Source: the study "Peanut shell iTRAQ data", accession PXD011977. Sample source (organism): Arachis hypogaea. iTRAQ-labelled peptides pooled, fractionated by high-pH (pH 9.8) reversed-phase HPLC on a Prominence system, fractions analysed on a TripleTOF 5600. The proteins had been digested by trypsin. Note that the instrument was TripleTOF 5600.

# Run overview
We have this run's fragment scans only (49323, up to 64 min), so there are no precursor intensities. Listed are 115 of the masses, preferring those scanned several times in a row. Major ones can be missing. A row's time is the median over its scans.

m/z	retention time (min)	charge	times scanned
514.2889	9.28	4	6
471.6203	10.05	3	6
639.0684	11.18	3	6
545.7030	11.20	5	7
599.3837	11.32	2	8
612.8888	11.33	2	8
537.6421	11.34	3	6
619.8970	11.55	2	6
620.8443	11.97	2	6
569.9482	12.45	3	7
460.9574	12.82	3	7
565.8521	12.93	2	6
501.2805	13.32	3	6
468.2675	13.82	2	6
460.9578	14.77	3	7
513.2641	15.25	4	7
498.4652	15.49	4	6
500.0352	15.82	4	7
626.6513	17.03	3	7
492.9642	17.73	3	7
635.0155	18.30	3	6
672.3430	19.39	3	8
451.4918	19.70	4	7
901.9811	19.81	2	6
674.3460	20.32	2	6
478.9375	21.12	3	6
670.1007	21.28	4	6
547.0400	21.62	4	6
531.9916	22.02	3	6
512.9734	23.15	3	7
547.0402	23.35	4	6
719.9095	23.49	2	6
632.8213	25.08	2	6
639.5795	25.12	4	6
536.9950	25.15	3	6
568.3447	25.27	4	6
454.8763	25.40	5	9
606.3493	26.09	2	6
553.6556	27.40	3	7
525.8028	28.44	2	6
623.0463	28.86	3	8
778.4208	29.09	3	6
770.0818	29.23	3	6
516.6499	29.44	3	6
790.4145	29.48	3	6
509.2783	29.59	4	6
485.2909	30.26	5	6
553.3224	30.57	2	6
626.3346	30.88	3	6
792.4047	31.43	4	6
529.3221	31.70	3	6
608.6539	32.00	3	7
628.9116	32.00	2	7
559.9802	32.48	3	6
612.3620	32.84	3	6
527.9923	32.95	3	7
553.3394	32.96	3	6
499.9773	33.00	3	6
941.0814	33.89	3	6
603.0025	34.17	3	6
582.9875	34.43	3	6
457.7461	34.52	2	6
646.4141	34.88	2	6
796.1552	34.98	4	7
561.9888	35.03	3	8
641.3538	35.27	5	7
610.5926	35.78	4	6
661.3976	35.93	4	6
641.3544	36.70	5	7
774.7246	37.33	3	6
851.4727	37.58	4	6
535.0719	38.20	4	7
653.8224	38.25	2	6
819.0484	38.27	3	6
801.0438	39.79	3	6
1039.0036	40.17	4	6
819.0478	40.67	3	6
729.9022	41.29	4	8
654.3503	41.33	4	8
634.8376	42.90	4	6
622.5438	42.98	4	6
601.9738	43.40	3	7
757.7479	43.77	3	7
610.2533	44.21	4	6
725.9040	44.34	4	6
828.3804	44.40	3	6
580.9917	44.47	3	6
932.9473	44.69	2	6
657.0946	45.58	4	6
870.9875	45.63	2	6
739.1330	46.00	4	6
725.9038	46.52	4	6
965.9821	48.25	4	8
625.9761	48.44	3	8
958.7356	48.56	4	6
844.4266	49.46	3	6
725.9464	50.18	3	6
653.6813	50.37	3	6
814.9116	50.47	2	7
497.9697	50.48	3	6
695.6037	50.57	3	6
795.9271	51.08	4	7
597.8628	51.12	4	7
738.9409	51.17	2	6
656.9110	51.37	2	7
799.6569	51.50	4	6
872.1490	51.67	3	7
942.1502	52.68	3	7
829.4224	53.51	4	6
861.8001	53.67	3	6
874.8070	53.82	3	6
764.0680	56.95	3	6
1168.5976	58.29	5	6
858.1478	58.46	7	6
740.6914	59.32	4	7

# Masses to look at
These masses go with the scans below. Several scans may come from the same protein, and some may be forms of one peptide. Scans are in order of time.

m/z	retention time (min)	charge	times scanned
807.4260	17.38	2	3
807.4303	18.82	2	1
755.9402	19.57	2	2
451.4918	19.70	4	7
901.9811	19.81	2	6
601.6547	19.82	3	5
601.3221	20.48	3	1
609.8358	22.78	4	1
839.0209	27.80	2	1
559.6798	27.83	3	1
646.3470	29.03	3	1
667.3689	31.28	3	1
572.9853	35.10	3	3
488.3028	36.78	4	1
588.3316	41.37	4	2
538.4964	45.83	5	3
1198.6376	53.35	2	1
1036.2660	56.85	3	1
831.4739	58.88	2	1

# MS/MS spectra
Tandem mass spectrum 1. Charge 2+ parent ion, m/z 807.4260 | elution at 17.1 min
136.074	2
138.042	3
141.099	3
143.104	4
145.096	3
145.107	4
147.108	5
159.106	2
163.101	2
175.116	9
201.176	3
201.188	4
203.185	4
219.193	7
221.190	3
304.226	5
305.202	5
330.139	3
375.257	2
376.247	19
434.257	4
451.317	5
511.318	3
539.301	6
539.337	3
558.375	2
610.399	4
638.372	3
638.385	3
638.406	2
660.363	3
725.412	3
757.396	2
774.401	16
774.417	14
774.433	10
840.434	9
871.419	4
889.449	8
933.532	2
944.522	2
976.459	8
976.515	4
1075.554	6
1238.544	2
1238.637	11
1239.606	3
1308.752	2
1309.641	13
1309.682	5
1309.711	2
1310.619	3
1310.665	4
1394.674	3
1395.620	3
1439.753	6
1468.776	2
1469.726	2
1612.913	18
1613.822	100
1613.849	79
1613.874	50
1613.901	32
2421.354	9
Fragment ions:
y1	175.116
y6	660.363
y7	774.417
y8	889.449
y9	976.459
y10	1075.554
b1	376.247
b3	638.385
b4	725.412
b5	840.434
b11	1439.753
y3-NH3	330.139
y7-NH3	757.396
y8-H2O	871.419
a2	511.318
a3	610.399
parent	1613.849
Imm-Y	136.074
Best candidate: [iTRAQ8plex]-AYVSN[Deamidated]NLSLGDR
P(correct): 99%
From: Eukaryotic translation initiation factor 3 subunit F (Ahy_A10g049714, A0A444X2Q0)

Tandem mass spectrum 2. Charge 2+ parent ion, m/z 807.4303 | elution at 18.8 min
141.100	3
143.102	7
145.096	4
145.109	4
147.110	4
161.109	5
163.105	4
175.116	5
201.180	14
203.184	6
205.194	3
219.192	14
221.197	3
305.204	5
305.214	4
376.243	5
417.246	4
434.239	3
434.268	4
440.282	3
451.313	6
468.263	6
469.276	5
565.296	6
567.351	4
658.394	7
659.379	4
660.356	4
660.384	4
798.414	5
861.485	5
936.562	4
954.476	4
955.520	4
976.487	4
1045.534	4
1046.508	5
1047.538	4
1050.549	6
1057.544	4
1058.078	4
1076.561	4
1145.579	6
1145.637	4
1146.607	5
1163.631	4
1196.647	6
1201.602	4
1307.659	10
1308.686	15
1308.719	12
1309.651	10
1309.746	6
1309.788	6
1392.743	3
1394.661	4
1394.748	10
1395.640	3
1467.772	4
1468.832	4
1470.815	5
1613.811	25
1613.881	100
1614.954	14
Fragment ions:
y1	175.116
y6	660.356
b1	376.243
b6	954.476
b10-NH3	1307.659
parent-H2O++	798.414
parent	1613.811
Best candidate: [iTRAQ8plex]-AYVSNN[Deamidated]LSLGDR
P(correct): 25%
Lower-ranked matches: [iTRAQ8plex]-AYVSN[Deamidated]NLSLGDR (5%)
The site of the modification is ambiguous.
From: Eukaryotic translation initiation factor 3 subunit F (Ahy_A10g049714, A0A444X2Q0), if the peptide is right

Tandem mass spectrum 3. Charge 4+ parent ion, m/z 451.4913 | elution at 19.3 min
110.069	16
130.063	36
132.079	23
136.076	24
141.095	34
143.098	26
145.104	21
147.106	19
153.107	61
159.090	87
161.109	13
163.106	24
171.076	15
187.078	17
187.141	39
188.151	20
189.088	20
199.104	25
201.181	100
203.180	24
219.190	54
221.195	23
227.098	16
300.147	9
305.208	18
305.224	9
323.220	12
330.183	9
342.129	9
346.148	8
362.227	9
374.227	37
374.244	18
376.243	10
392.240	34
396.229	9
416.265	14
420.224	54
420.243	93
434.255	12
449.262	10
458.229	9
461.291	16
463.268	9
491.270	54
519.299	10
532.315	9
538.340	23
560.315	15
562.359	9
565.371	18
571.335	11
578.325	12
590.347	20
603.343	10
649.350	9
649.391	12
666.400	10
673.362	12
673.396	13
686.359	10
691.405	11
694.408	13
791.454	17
Fragment ions:
y2	565.371
y3	694.408
y4	791.454
y4++	396.229
b1	392.240
b2	578.325
b3	649.350
b2-H2O	560.315
Imm-W	159.090
Best candidate: [iTRAQ8plex]-SWAN[Deamidated]TFPENK[iTRAQ8plex]
P(correct): 35%
Lower-ranked matches: [iTRAQ8plex]-SWANTFPENK[iTRAQ8plex] selected as M+1 (5%)
Deamidation and a 13C precursor both add about 1 Da.
From: Glutaredoxin-dependent peroxiredoxin (Ahy_B05g074802, Q06H32), if the peptide is right

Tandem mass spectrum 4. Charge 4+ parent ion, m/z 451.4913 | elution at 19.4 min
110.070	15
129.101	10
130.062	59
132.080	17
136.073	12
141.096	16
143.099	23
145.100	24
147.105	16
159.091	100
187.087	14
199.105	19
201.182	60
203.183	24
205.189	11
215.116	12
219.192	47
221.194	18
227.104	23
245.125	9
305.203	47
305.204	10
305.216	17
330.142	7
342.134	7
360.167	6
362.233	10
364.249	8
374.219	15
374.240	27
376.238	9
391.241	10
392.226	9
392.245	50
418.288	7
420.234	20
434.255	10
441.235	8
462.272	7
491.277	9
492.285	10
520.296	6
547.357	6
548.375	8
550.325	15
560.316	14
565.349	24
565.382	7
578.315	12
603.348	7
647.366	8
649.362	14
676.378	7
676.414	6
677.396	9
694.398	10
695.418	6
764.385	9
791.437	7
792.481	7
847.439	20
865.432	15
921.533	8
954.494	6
Fragment ions:
y3	694.398
y6++	520.296
b1	392.245
b2	578.315
b3	649.362
b4	764.385
b5	865.432
b2-H2O	560.316
b5-H2O	847.439
a1	364.249
a2	550.325
Imm-W	159.091
Best candidate: [iTRAQ8plex]-SWAN[Deamidated]TFPENK[iTRAQ8plex]
P(correct): 98%
From: Glutaredoxin-dependent peroxiredoxin (Ahy_B05g074802, Q06H32)

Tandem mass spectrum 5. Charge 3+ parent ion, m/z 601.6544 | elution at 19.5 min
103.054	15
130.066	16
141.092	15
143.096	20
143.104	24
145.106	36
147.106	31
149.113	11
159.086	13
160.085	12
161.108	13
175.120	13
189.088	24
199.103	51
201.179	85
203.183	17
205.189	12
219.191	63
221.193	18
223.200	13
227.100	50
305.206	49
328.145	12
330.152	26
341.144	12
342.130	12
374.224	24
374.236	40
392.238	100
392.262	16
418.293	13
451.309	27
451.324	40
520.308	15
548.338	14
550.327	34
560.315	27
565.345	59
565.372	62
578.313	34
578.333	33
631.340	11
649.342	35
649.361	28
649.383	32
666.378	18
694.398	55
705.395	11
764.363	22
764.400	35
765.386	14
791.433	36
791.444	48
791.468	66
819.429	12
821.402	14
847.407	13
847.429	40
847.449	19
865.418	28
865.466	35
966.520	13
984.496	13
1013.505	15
The same neutral mass as scan 4, in a different charge state and at about the same time. The peaks in common include that scan's b3, b4 and y3.
Fragment ions:
y1	451.324
y2	565.372
y3	694.398
y4	791.468
b2	578.333
b3	649.361
b4	764.400
y2-NH3	548.338
b2-H2O	560.315
b5-H2O	847.429
a2	550.327
Best candidate: [iTRAQ8plex]-SWAN[Deamidated]TFPENK[iTRAQ8plex]
P(correct): 99%
From: Glutaredoxin-dependent peroxiredoxin (Ahy_B05g074802, Q06H32)

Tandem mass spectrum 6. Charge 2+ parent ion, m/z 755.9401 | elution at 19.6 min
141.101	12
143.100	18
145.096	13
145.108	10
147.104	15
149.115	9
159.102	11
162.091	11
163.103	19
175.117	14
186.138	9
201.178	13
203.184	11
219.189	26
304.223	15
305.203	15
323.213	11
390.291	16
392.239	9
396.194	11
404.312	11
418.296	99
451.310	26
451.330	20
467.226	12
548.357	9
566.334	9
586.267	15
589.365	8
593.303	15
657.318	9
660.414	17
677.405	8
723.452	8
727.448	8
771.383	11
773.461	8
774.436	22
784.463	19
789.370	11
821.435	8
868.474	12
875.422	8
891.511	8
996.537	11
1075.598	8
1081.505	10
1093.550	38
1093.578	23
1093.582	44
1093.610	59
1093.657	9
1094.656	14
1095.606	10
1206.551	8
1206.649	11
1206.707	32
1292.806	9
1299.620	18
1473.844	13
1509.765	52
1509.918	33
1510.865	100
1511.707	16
Fragment ions:
y1	451.310
y2	566.334
y4	784.463
y6	996.537
y7	1093.582
b1	418.296
parent	1510.865
Best candidate: [iTRAQ8plex]-LPPDAFDK[iTRAQ8plex]
P(correct): 65%
From: Eukaryotic translation initiation factor 3 subunit F (Ahy_A10g049714, A0A444X2Q0), if the peptide is right

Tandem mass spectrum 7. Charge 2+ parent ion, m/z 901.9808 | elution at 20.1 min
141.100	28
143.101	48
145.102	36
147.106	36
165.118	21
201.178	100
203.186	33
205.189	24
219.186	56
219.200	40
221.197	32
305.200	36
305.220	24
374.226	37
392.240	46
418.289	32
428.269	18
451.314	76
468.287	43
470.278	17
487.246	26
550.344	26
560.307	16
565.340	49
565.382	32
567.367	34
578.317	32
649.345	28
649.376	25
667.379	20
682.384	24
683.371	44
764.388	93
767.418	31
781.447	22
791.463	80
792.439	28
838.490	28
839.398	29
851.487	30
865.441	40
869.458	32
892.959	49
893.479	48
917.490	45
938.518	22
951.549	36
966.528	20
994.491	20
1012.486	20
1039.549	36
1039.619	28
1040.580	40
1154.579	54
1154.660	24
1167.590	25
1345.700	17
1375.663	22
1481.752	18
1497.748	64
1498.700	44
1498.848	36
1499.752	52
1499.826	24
Same neutral mass as scan 5, in a different charge state. Recurring here: that scan's b3, b4, y1 and y4.
Fragment ions:
y1	451.314
y4	791.463
y5	938.518
y6	1039.549
y7	1154.579
b1	392.240
b2	578.317
b3	649.345
b4	764.388
b5	865.441
b6	1012.486
b2-H2O	560.307
b6-H2O	994.491
parent-H2O++	892.959
parent-NH3++	893.479
Best candidate: [iTRAQ8plex]-SWAN[Deamidated]TFPENK[iTRAQ8plex]
P(correct): 99%
From: Glutaredoxin-dependent peroxiredoxin (Ahy_B05g074802, Q06H32)

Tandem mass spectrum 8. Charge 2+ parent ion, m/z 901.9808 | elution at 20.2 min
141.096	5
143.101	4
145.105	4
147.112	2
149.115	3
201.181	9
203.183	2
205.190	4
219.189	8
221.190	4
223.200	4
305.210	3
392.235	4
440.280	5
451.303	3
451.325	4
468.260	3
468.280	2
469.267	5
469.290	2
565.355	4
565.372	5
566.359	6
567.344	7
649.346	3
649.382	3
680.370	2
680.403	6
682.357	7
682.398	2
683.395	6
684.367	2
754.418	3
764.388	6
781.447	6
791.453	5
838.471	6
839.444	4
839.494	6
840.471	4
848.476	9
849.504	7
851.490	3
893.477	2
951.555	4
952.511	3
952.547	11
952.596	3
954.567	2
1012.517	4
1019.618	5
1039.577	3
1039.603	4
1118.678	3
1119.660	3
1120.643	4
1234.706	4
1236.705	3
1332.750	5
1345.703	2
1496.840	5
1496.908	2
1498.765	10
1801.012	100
Fragment ions:
y1	451.325
y2	565.355
y4	791.453
y6	1039.577
b4	764.388
b6	1012.517
parent-NH3++	893.477
Best candidate: [iTRAQ8plex]-SWAN[Deamidated]TFPENK[iTRAQ8plex]
P(correct): 35%
From: Glutaredoxin-dependent peroxiredoxin (Ahy_B05g074802, Q06H32), if the peptide is right

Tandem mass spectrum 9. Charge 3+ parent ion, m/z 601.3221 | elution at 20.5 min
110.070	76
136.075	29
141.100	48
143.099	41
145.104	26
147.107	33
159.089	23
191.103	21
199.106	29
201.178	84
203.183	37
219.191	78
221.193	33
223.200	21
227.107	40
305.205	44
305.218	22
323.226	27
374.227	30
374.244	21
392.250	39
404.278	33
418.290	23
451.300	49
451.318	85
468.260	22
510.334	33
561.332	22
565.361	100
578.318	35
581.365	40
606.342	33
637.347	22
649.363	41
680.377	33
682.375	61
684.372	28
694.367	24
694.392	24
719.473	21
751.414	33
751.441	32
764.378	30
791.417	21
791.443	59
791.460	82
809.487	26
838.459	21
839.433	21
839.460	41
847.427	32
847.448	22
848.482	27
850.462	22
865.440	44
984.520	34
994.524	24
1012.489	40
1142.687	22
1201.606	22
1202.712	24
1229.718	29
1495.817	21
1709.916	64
Relative to scan 4, the neutral mass is about 0.99 Da lighter. Recurring here: scan 4's b1, b2, b3 and y3.
Fragment ions:
y1	451.318
y2	565.361
y3	694.392
y4	791.460
b1	392.250
b2	578.318
b3	649.363
b5-NH3	847.427
Imm-W	159.089
Best candidate: [iTRAQ8plex]-SWANTFPENK[iTRAQ8plex]
P(correct): 99%
From: Glutaredoxin-dependent peroxiredoxin (Ahy_B05g074802, Q06H32)

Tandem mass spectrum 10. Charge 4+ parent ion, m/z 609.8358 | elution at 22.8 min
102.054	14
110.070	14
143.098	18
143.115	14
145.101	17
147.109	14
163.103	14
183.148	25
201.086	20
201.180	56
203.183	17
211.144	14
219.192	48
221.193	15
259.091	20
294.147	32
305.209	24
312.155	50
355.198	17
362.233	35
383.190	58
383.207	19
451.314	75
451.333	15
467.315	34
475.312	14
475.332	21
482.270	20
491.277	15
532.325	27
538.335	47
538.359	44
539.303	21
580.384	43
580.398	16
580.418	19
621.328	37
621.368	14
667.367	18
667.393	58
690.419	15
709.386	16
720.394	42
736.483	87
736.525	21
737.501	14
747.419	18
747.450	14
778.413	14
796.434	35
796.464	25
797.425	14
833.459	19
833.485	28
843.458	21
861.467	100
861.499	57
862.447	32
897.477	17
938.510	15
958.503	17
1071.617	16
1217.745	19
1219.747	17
Fragment ions:
y1	451.314
y2	538.359
y3	667.393
y4	796.434
y6	938.510
b1	362.233
b2	475.312
b5	690.419
b6	747.419
b7	861.467
b9	1071.617
y4-H2O	778.413
b7-H2O	843.458
Imm-E	102.054
intact tag	305.209
Best candidate: [iTRAQ8plex]-GLGTGGNPLLGEQAAEESK[iTRAQ8plex]
P(correct): 99%
From: Uncharacterized protein (Ahy_A01g004675, A0A445EWS6)

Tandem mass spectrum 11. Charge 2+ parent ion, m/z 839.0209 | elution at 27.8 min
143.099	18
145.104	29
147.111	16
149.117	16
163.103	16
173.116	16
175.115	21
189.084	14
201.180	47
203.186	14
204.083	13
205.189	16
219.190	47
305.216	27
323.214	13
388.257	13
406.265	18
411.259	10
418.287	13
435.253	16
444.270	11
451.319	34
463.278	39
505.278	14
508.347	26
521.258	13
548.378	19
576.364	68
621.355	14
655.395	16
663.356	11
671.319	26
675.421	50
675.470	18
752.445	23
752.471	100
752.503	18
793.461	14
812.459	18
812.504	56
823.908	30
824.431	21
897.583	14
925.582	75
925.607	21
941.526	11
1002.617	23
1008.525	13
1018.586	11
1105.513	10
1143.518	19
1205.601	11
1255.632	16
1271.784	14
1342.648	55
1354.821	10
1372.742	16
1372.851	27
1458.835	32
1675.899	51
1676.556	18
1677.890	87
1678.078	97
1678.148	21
Fragment ions:
y1	451.319
y2	508.347
y4	752.471
y6	1002.617
y9	1271.784
b1	406.265
b2	463.278
b3	576.364
b4	675.421
b5	812.504
b6	925.582
a3	548.378
a6	897.583
intact tag	305.216
Best candidate: [iTRAQ8plex]-TGIVHLPFGK[iTRAQ8plex]
P(correct): 99%
From: Large ribosomal subunit protein uL1c (Ahy_B03g067465, A0A445A701)

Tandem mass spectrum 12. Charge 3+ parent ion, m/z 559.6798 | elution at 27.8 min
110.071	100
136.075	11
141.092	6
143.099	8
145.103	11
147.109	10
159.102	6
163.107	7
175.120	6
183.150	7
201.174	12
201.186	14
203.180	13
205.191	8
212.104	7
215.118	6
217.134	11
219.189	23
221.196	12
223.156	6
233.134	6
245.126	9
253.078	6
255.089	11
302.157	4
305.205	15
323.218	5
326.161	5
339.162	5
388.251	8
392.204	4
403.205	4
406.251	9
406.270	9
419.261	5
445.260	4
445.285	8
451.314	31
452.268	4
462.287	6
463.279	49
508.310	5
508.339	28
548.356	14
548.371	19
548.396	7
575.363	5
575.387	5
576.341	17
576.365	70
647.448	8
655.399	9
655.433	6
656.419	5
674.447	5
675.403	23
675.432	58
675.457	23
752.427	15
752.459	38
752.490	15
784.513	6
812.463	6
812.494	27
The same neutral mass as scan 11, in a different charge state and at about the same time. Shared peaks include scan 11's b2, b3, b4, b5, y1, y2 and y4.
Fragment ions:
y1	451.314
y2	508.339
y3	655.399
y4	752.459
b2	463.279
b3	576.365
b4	675.432
b5	812.494
b8-H2O++	576.341
a3	548.371
internal-PF-CO	217.134
internal-PF	245.126
Imm-H	110.071
Best candidate: [iTRAQ8plex]-TGIVHLPFGK[iTRAQ8plex]
P(correct): 99%
From: Large ribosomal subunit protein uL1c (Ahy_B03g067465, A0A445A701)

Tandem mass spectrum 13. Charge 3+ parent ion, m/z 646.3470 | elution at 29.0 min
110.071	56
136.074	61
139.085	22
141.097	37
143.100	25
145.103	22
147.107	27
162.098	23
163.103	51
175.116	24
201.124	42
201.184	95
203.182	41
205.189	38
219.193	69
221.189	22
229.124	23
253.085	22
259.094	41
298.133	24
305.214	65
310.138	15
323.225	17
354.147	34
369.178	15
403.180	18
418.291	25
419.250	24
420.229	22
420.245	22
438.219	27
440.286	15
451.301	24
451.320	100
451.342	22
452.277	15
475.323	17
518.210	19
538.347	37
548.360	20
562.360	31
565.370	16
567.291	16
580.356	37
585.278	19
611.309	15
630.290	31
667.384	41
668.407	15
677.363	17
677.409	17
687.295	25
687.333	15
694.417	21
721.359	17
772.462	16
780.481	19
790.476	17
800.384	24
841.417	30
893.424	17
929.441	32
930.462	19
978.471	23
Fragment ions:
y1	451.320
y2	580.356
y4	780.481
b5	630.290
b8	929.441
Imm-H	110.071
Imm-Y	136.074
intact tag	305.214
Best candidate: YTHDLGLELDLSEK[iTRAQ8plex]
P(correct): 95%
From: Glutaredoxin-dependent peroxiredoxin (Ahy_B05g074802, Q06H32)

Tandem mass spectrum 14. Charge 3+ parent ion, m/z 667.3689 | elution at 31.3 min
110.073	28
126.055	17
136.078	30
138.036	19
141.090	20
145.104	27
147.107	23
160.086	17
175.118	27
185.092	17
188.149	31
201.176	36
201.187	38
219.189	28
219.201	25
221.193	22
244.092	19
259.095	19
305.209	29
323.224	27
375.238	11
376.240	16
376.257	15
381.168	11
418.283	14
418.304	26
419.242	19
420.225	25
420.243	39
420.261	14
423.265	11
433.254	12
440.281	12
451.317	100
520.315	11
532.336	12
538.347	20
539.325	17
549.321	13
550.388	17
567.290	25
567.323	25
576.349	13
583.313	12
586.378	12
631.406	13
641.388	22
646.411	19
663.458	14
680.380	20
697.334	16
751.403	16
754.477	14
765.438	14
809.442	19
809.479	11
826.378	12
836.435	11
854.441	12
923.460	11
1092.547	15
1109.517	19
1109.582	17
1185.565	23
Fragment ions:
y1	451.317
y2	550.388
y3	663.458
y7++	539.325
b1	420.243
b3	680.380
b4	809.442
b5	923.460
Best candidate: [iTRAQ8plex]-DFIENEGPMLVK[iTRAQ8plex]
P(correct): 99%
From: Isochorismatase-like domain-containing protein (Ahy_B09g094918, A0A444XCK0) (or a close relative)

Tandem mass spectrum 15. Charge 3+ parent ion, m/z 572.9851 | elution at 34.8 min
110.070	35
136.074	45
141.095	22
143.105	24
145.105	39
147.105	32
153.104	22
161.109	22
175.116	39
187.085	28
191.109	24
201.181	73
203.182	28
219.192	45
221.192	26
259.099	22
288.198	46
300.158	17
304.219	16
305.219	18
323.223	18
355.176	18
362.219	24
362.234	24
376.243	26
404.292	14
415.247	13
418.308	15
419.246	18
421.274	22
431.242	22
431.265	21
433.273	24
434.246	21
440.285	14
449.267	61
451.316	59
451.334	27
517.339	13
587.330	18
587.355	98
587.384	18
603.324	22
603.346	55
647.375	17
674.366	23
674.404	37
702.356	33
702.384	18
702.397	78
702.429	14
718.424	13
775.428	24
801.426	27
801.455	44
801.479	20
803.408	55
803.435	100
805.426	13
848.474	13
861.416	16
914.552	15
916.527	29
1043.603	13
Fragment ions:
y1	175.116
y2	288.198
y5	587.355
y6	702.384
y7	801.455
b1	362.234
b2	449.267
b4	603.346
b5	674.366
b6	803.408
a2	421.274
a6	775.428
internal-GLE	300.158
Best candidate: [iTRAQ8plex]-GSPGAELVDGLEIR
P(correct): 99%
From: Isochorismatase-like domain-containing protein (Ahy_B09g094918, A0A444XCK0)

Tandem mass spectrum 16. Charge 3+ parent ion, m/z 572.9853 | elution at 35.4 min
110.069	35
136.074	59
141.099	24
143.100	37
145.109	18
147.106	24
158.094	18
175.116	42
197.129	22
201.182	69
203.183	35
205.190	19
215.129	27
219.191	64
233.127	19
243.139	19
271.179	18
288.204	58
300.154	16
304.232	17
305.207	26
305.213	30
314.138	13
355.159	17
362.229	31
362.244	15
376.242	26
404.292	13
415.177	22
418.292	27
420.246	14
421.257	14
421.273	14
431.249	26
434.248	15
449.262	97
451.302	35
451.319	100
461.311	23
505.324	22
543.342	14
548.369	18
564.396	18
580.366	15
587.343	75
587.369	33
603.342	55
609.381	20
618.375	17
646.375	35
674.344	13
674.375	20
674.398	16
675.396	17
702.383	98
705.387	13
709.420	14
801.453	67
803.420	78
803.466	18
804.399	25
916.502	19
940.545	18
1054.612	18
The same precursor as scan 15. Recurring here: scan 15's b4, b5, b6, y1, y2, y5, y6 and y7.
Fragment ions:
y1	175.116
y2	288.204
y5	587.343
y6	702.383
y7	801.453
b1	362.229
b2	449.262
b4	603.342
b5	674.375
b6	803.420
b7	916.502
y1-NH3	158.094
y2-NH3	271.179
b2-H2O	431.249
a2	421.273
internal-GLE	300.154
internal-PGAE	355.159
intact tag	305.213
Best candidate: [iTRAQ8plex]-GSPGAELVDGLEIR
P(correct): 99%
From: Isochorismatase-like domain-containing protein (Ahy_B09g094918, A0A444XCK0)

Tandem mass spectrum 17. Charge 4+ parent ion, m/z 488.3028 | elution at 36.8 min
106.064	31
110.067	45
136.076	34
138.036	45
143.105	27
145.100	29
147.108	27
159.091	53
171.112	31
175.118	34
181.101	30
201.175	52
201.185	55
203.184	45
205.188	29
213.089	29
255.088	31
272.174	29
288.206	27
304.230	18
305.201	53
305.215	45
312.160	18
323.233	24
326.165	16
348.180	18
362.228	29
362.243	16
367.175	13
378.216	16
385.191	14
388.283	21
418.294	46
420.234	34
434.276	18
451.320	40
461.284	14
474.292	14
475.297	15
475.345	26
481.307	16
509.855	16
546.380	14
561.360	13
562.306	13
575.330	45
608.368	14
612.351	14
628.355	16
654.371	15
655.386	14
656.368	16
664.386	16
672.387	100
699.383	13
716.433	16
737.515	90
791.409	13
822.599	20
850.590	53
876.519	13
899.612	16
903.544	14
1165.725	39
Fragment ions:
y1	175.118
y2	288.206
y4	575.330
y5	672.387
b1	737.515
b2	850.590
b3++	475.345
b5	1165.725
y5-H2O	654.371
b4-H2O++	509.855
a2	822.599
internal-PTW-H2O	367.175
internal-PTW	385.191
Imm-W	159.091
intact tag	305.215
Best candidate: [iTRAQ8plex]-K[iTRAQ8plex]IVSEIPTWIR
P(correct): 90%
From: Cysteine-rich receptor-like protein kinase (Ahy_A09g042321, A0A445BFH8)

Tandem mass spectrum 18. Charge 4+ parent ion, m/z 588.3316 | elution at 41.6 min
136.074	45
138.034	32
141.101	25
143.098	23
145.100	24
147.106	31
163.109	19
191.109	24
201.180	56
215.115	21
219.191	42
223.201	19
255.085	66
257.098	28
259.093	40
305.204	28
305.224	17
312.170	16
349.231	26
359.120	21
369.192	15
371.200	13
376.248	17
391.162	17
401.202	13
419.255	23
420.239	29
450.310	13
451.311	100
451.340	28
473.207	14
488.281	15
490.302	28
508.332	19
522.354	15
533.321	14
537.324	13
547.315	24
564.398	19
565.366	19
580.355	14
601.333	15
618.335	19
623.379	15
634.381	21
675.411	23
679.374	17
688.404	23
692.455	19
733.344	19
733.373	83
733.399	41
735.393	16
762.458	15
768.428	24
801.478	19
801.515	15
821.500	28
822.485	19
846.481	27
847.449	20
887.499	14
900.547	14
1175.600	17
Fragment ions:
y1	451.311
y2	564.398
y3	692.455
y4	821.500
b1	419.255
b2	490.302
b3	547.315
b5	733.373
b4-NH3	601.333
internal-GGED	359.120
Best candidate: [iTRAQ8plex]-NAGADLVGGEDLIEQIK[iTRAQ8plex]
P(correct): 99%
From: Large ribosomal subunit protein uL1c (Ahy_B03g067465, A0A445A701)

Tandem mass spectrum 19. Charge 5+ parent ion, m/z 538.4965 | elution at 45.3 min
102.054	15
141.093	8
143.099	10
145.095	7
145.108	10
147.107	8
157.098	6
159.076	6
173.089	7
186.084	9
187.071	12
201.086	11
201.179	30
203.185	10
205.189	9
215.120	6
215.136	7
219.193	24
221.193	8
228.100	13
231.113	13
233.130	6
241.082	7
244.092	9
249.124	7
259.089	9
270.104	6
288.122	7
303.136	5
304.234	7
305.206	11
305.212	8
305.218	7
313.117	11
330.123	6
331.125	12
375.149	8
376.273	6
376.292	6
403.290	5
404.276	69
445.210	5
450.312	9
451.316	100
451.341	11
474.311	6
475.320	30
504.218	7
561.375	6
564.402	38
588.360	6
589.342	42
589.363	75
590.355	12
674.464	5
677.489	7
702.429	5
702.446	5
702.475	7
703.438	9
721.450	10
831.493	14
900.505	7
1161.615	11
Fragment ions:
y1	451.316
y2	564.402
y3	677.489
b1	404.276
b2	475.320
b3	589.363
b4	702.446
b5	831.493
b9	1161.615
b6-H2O	900.505
a1	376.292
a3	561.375
internal-SA	159.076
internal-GE	187.071
internal-AE	201.086
internal-FT-H2O	231.113
internal-GGE	244.092
internal-FT	249.124
internal-SAE	288.122
internal-ESGG	331.125
internal-SSAE	375.149
Imm-E	102.054
intact tag	305.212
Best candidate: [iTRAQ8plex]-VANIESGGEFTVSSAEEIIK[iTRAQ8plex]
P(correct): 90%
From: Glutaredoxin-dependent peroxiredoxin (Ahy_B05g074802, Q06H32)

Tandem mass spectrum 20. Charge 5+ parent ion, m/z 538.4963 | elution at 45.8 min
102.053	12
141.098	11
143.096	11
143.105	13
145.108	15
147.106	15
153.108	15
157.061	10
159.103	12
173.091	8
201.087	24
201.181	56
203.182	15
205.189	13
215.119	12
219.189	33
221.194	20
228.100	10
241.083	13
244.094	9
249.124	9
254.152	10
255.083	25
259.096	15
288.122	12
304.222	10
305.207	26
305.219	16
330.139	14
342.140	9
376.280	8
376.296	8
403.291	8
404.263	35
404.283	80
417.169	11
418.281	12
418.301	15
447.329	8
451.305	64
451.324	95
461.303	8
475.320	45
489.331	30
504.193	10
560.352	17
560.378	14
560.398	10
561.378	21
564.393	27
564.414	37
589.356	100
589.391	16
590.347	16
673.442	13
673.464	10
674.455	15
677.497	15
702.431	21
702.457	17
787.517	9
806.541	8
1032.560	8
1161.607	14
The same precursor as scan 19. The peaks in common include scan 19's b1, b2, b3, b4, b9, y1, y2 and y3.
Fragment ions:
y1	451.324
y2	564.393
y3	677.497
y4	806.541
b1	404.283
b2	475.320
b3	589.356
b4	702.457
b8	1032.560
b9	1161.607
a1	376.280
a2	447.329
a4	674.455
internal-GGE	244.094
internal-SAE	288.122
Best candidate: [iTRAQ8plex]-VANIESGGEFTVSSAEEIIK[iTRAQ8plex]
P(correct): 99%
From: Glutaredoxin-dependent peroxiredoxin (Ahy_B05g074802, Q06H32)

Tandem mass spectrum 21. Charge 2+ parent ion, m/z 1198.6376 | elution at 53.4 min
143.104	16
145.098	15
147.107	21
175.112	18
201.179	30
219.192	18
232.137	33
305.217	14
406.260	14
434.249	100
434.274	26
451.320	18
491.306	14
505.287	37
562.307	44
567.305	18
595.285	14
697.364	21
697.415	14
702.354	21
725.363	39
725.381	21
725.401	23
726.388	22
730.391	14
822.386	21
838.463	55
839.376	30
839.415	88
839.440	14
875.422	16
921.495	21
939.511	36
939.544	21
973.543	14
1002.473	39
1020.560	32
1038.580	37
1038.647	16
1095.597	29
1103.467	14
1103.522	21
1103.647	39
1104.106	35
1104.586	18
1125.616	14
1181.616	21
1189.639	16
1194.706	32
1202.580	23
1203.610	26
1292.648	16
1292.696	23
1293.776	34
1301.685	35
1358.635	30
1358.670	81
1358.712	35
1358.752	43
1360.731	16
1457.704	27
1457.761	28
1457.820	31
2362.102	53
Fragment ions:
y2	232.137
y5	595.285
y7	839.415
y8	1002.473
y9	1103.522
y10	1202.580
y12	1358.670
y13	1457.761
b1	434.249
b2	505.287
b3	562.307
b4	725.381
b5	838.463
b6	939.511
b7	1038.580
b8	1095.597
y7-NH3	822.386
b6-H2O	921.495
b7-H2O	1020.560
a1	406.260
parent-H2O++	1189.639
Best candidate: [iTRAQ8plex]-EAGYLTVGVVTYPFSFEGR
P(correct): 99%
From: Uncharacterized protein (Ahy_A01g004675, A0A445EWS6)

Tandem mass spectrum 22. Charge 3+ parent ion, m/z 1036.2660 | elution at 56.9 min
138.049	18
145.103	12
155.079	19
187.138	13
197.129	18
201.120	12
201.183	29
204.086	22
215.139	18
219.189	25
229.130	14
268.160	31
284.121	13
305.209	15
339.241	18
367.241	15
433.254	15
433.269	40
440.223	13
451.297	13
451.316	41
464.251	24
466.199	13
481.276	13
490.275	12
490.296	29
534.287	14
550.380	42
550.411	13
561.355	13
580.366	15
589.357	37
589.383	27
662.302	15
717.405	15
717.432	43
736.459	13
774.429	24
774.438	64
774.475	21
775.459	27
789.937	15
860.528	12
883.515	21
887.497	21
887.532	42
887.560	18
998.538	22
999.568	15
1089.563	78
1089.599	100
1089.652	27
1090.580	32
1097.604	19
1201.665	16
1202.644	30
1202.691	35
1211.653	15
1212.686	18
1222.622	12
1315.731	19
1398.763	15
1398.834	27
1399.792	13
Fragment ions:
y1	451.316
y2	550.380
y4	736.459
y5	883.515
y6	998.538
y7	1097.604
y8	1211.653
b1	433.269
b2	490.296
b3	589.357
b4	717.432
b5	774.438
b6	887.532
b8	1089.599
b9	1202.691
b10	1315.731
y5-H2O++	433.254
y14-H2O++	887.497
b11-H2O	1398.763
b11-NH3	1399.792
a3	561.355
internal-IT-H2O	197.129
internal-IT	215.139
internal-PGLVN	481.276
intact tag	305.209
Best candidate: [iTRAQ8plex]-QGVQGISDIITIPGLVNVDFADVK[iTRAQ8plex]
P(correct): 99%
From: Uncharacterized protein (Ahy_A01g004675, A0A445EWS6)

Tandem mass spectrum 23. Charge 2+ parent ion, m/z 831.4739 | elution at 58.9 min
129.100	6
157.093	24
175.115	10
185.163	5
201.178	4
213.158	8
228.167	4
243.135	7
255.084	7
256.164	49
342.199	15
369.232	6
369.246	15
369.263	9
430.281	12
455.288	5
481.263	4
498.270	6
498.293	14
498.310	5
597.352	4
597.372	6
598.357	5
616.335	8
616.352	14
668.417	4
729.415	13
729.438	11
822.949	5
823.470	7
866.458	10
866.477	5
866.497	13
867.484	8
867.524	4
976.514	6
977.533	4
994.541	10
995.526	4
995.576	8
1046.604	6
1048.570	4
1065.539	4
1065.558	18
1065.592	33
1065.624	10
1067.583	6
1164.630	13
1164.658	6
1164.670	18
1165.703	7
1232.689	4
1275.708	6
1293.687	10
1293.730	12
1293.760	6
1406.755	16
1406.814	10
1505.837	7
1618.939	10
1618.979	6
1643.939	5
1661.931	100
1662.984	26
Fragment ions: -
Best candidate: not identified

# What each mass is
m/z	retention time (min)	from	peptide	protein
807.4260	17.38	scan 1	[iTRAQ8plex]-AYVSN[Deamidated]NLSLGDR	Eukaryotic translation initiation factor 3 subunit F (A0A444X2Q0)
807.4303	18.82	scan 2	[iTRAQ8plex]-AYVSNN[Deamidated]LSLGDR (only a guess)	Eukaryotic translation initiation factor 3 subunit F (A0A444X2Q0), if the peptide is right
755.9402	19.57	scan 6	[iTRAQ8plex]-LPPDAFDK[iTRAQ8plex] (uncertain)	Eukaryotic translation initiation factor 3 subunit F (A0A444X2Q0), if the peptide is right
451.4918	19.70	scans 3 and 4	[iTRAQ8plex]-SWAN[Deamidated]TFPENK[iTRAQ8plex]	Glutaredoxin-dependent peroxiredoxin (Q06H32)
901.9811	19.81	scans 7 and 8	[iTRAQ8plex]-SWAN[Deamidated]TFPENK[iTRAQ8plex]	Glutaredoxin-dependent peroxiredoxin (Q06H32)
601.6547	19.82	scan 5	[iTRAQ8plex]-SWAN[Deamidated]TFPENK[iTRAQ8plex]	Glutaredoxin-dependent peroxiredoxin (Q06H32)
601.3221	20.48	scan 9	[iTRAQ8plex]-SWANTFPENK[iTRAQ8plex]	Glutaredoxin-dependent peroxiredoxin (Q06H32)
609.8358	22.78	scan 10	[iTRAQ8plex]-GLGTGGNPLLGEQAAEESK[iTRAQ8plex]	Uncharacterized protein (A0A445EWS6)
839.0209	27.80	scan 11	[iTRAQ8plex]-TGIVHLPFGK[iTRAQ8plex]	Large ribosomal subunit protein uL1c (A0A445A701)
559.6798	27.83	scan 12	[iTRAQ8plex]-TGIVHLPFGK[iTRAQ8plex]	Large ribosomal subunit protein uL1c (A0A445A701)
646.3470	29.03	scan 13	YTHDLGLELDLSEK[iTRAQ8plex]	Glutaredoxin-dependent peroxiredoxin (Q06H32)
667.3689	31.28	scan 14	[iTRAQ8plex]-DFIENEGPMLVK[iTRAQ8plex]	Isochorismatase-like domain-containing protein (A0A444XCK0) (or a close relative)
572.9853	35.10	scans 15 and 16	[iTRAQ8plex]-GSPGAELVDGLEIR	Isochorismatase-like domain-containing protein (A0A444XCK0)
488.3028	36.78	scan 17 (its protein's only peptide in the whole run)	[iTRAQ8plex]-K[iTRAQ8plex]IVSEIPTWIR	Cysteine-rich receptor-like protein kinase (A0A445BFH8) (rests on one peptide)
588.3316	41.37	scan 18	[iTRAQ8plex]-NAGADLVGGEDLIEQIK[iTRAQ8plex]	Large ribosomal subunit protein uL1c (A0A445A701)
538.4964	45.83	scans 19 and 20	[iTRAQ8plex]-VANIESGGEFTVSSAEEIIK[iTRAQ8plex]	Glutaredoxin-dependent peroxiredoxin (Q06H32)
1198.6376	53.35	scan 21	[iTRAQ8plex]-EAGYLTVGVVTYPFSFEGR	Uncharacterized protein (A0A445EWS6)
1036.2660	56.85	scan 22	[iTRAQ8plex]-QGVQGISDIITIPGLVNVDFADVK[iTRAQ8plex]	Uncharacterized protein (A0A445EWS6)
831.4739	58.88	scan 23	unknown	-

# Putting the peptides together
- Scans 4, 5, 7, 9, 13, 19 and 20: 3 peptides of Glutaredoxin-dependent peroxiredoxin (Ahy_B05g074802, Q06H32). These scans cover residues 87-96, 108-121 and 141-160 of its 162 residues. Scans 3 and 8 may belong here too.
- Scans 10, 21 and 22: 3 peptides of Uncharacterized protein (Ahy_A01g004675, A0A445EWS6). These scans cover residues 119-137, 174-192 and 243-266 of its 420 residues.
- Scans 11, 12 and 18: 2 peptides of Large ribosomal subunit protein uL1c (Ahy_B03g067465, A0A445A701). These scans cover residues 209-225 and 288-297 of its 925 residues.
- Scans 14, 15 and 16: 2 peptides of Isochorismatase-like domain-containing protein (Ahy_B09g094918, A0A444XCK0). These scans cover residues 96-107 and 163-176 of its 512 residues. 1 of the peptides could also come from a close relative.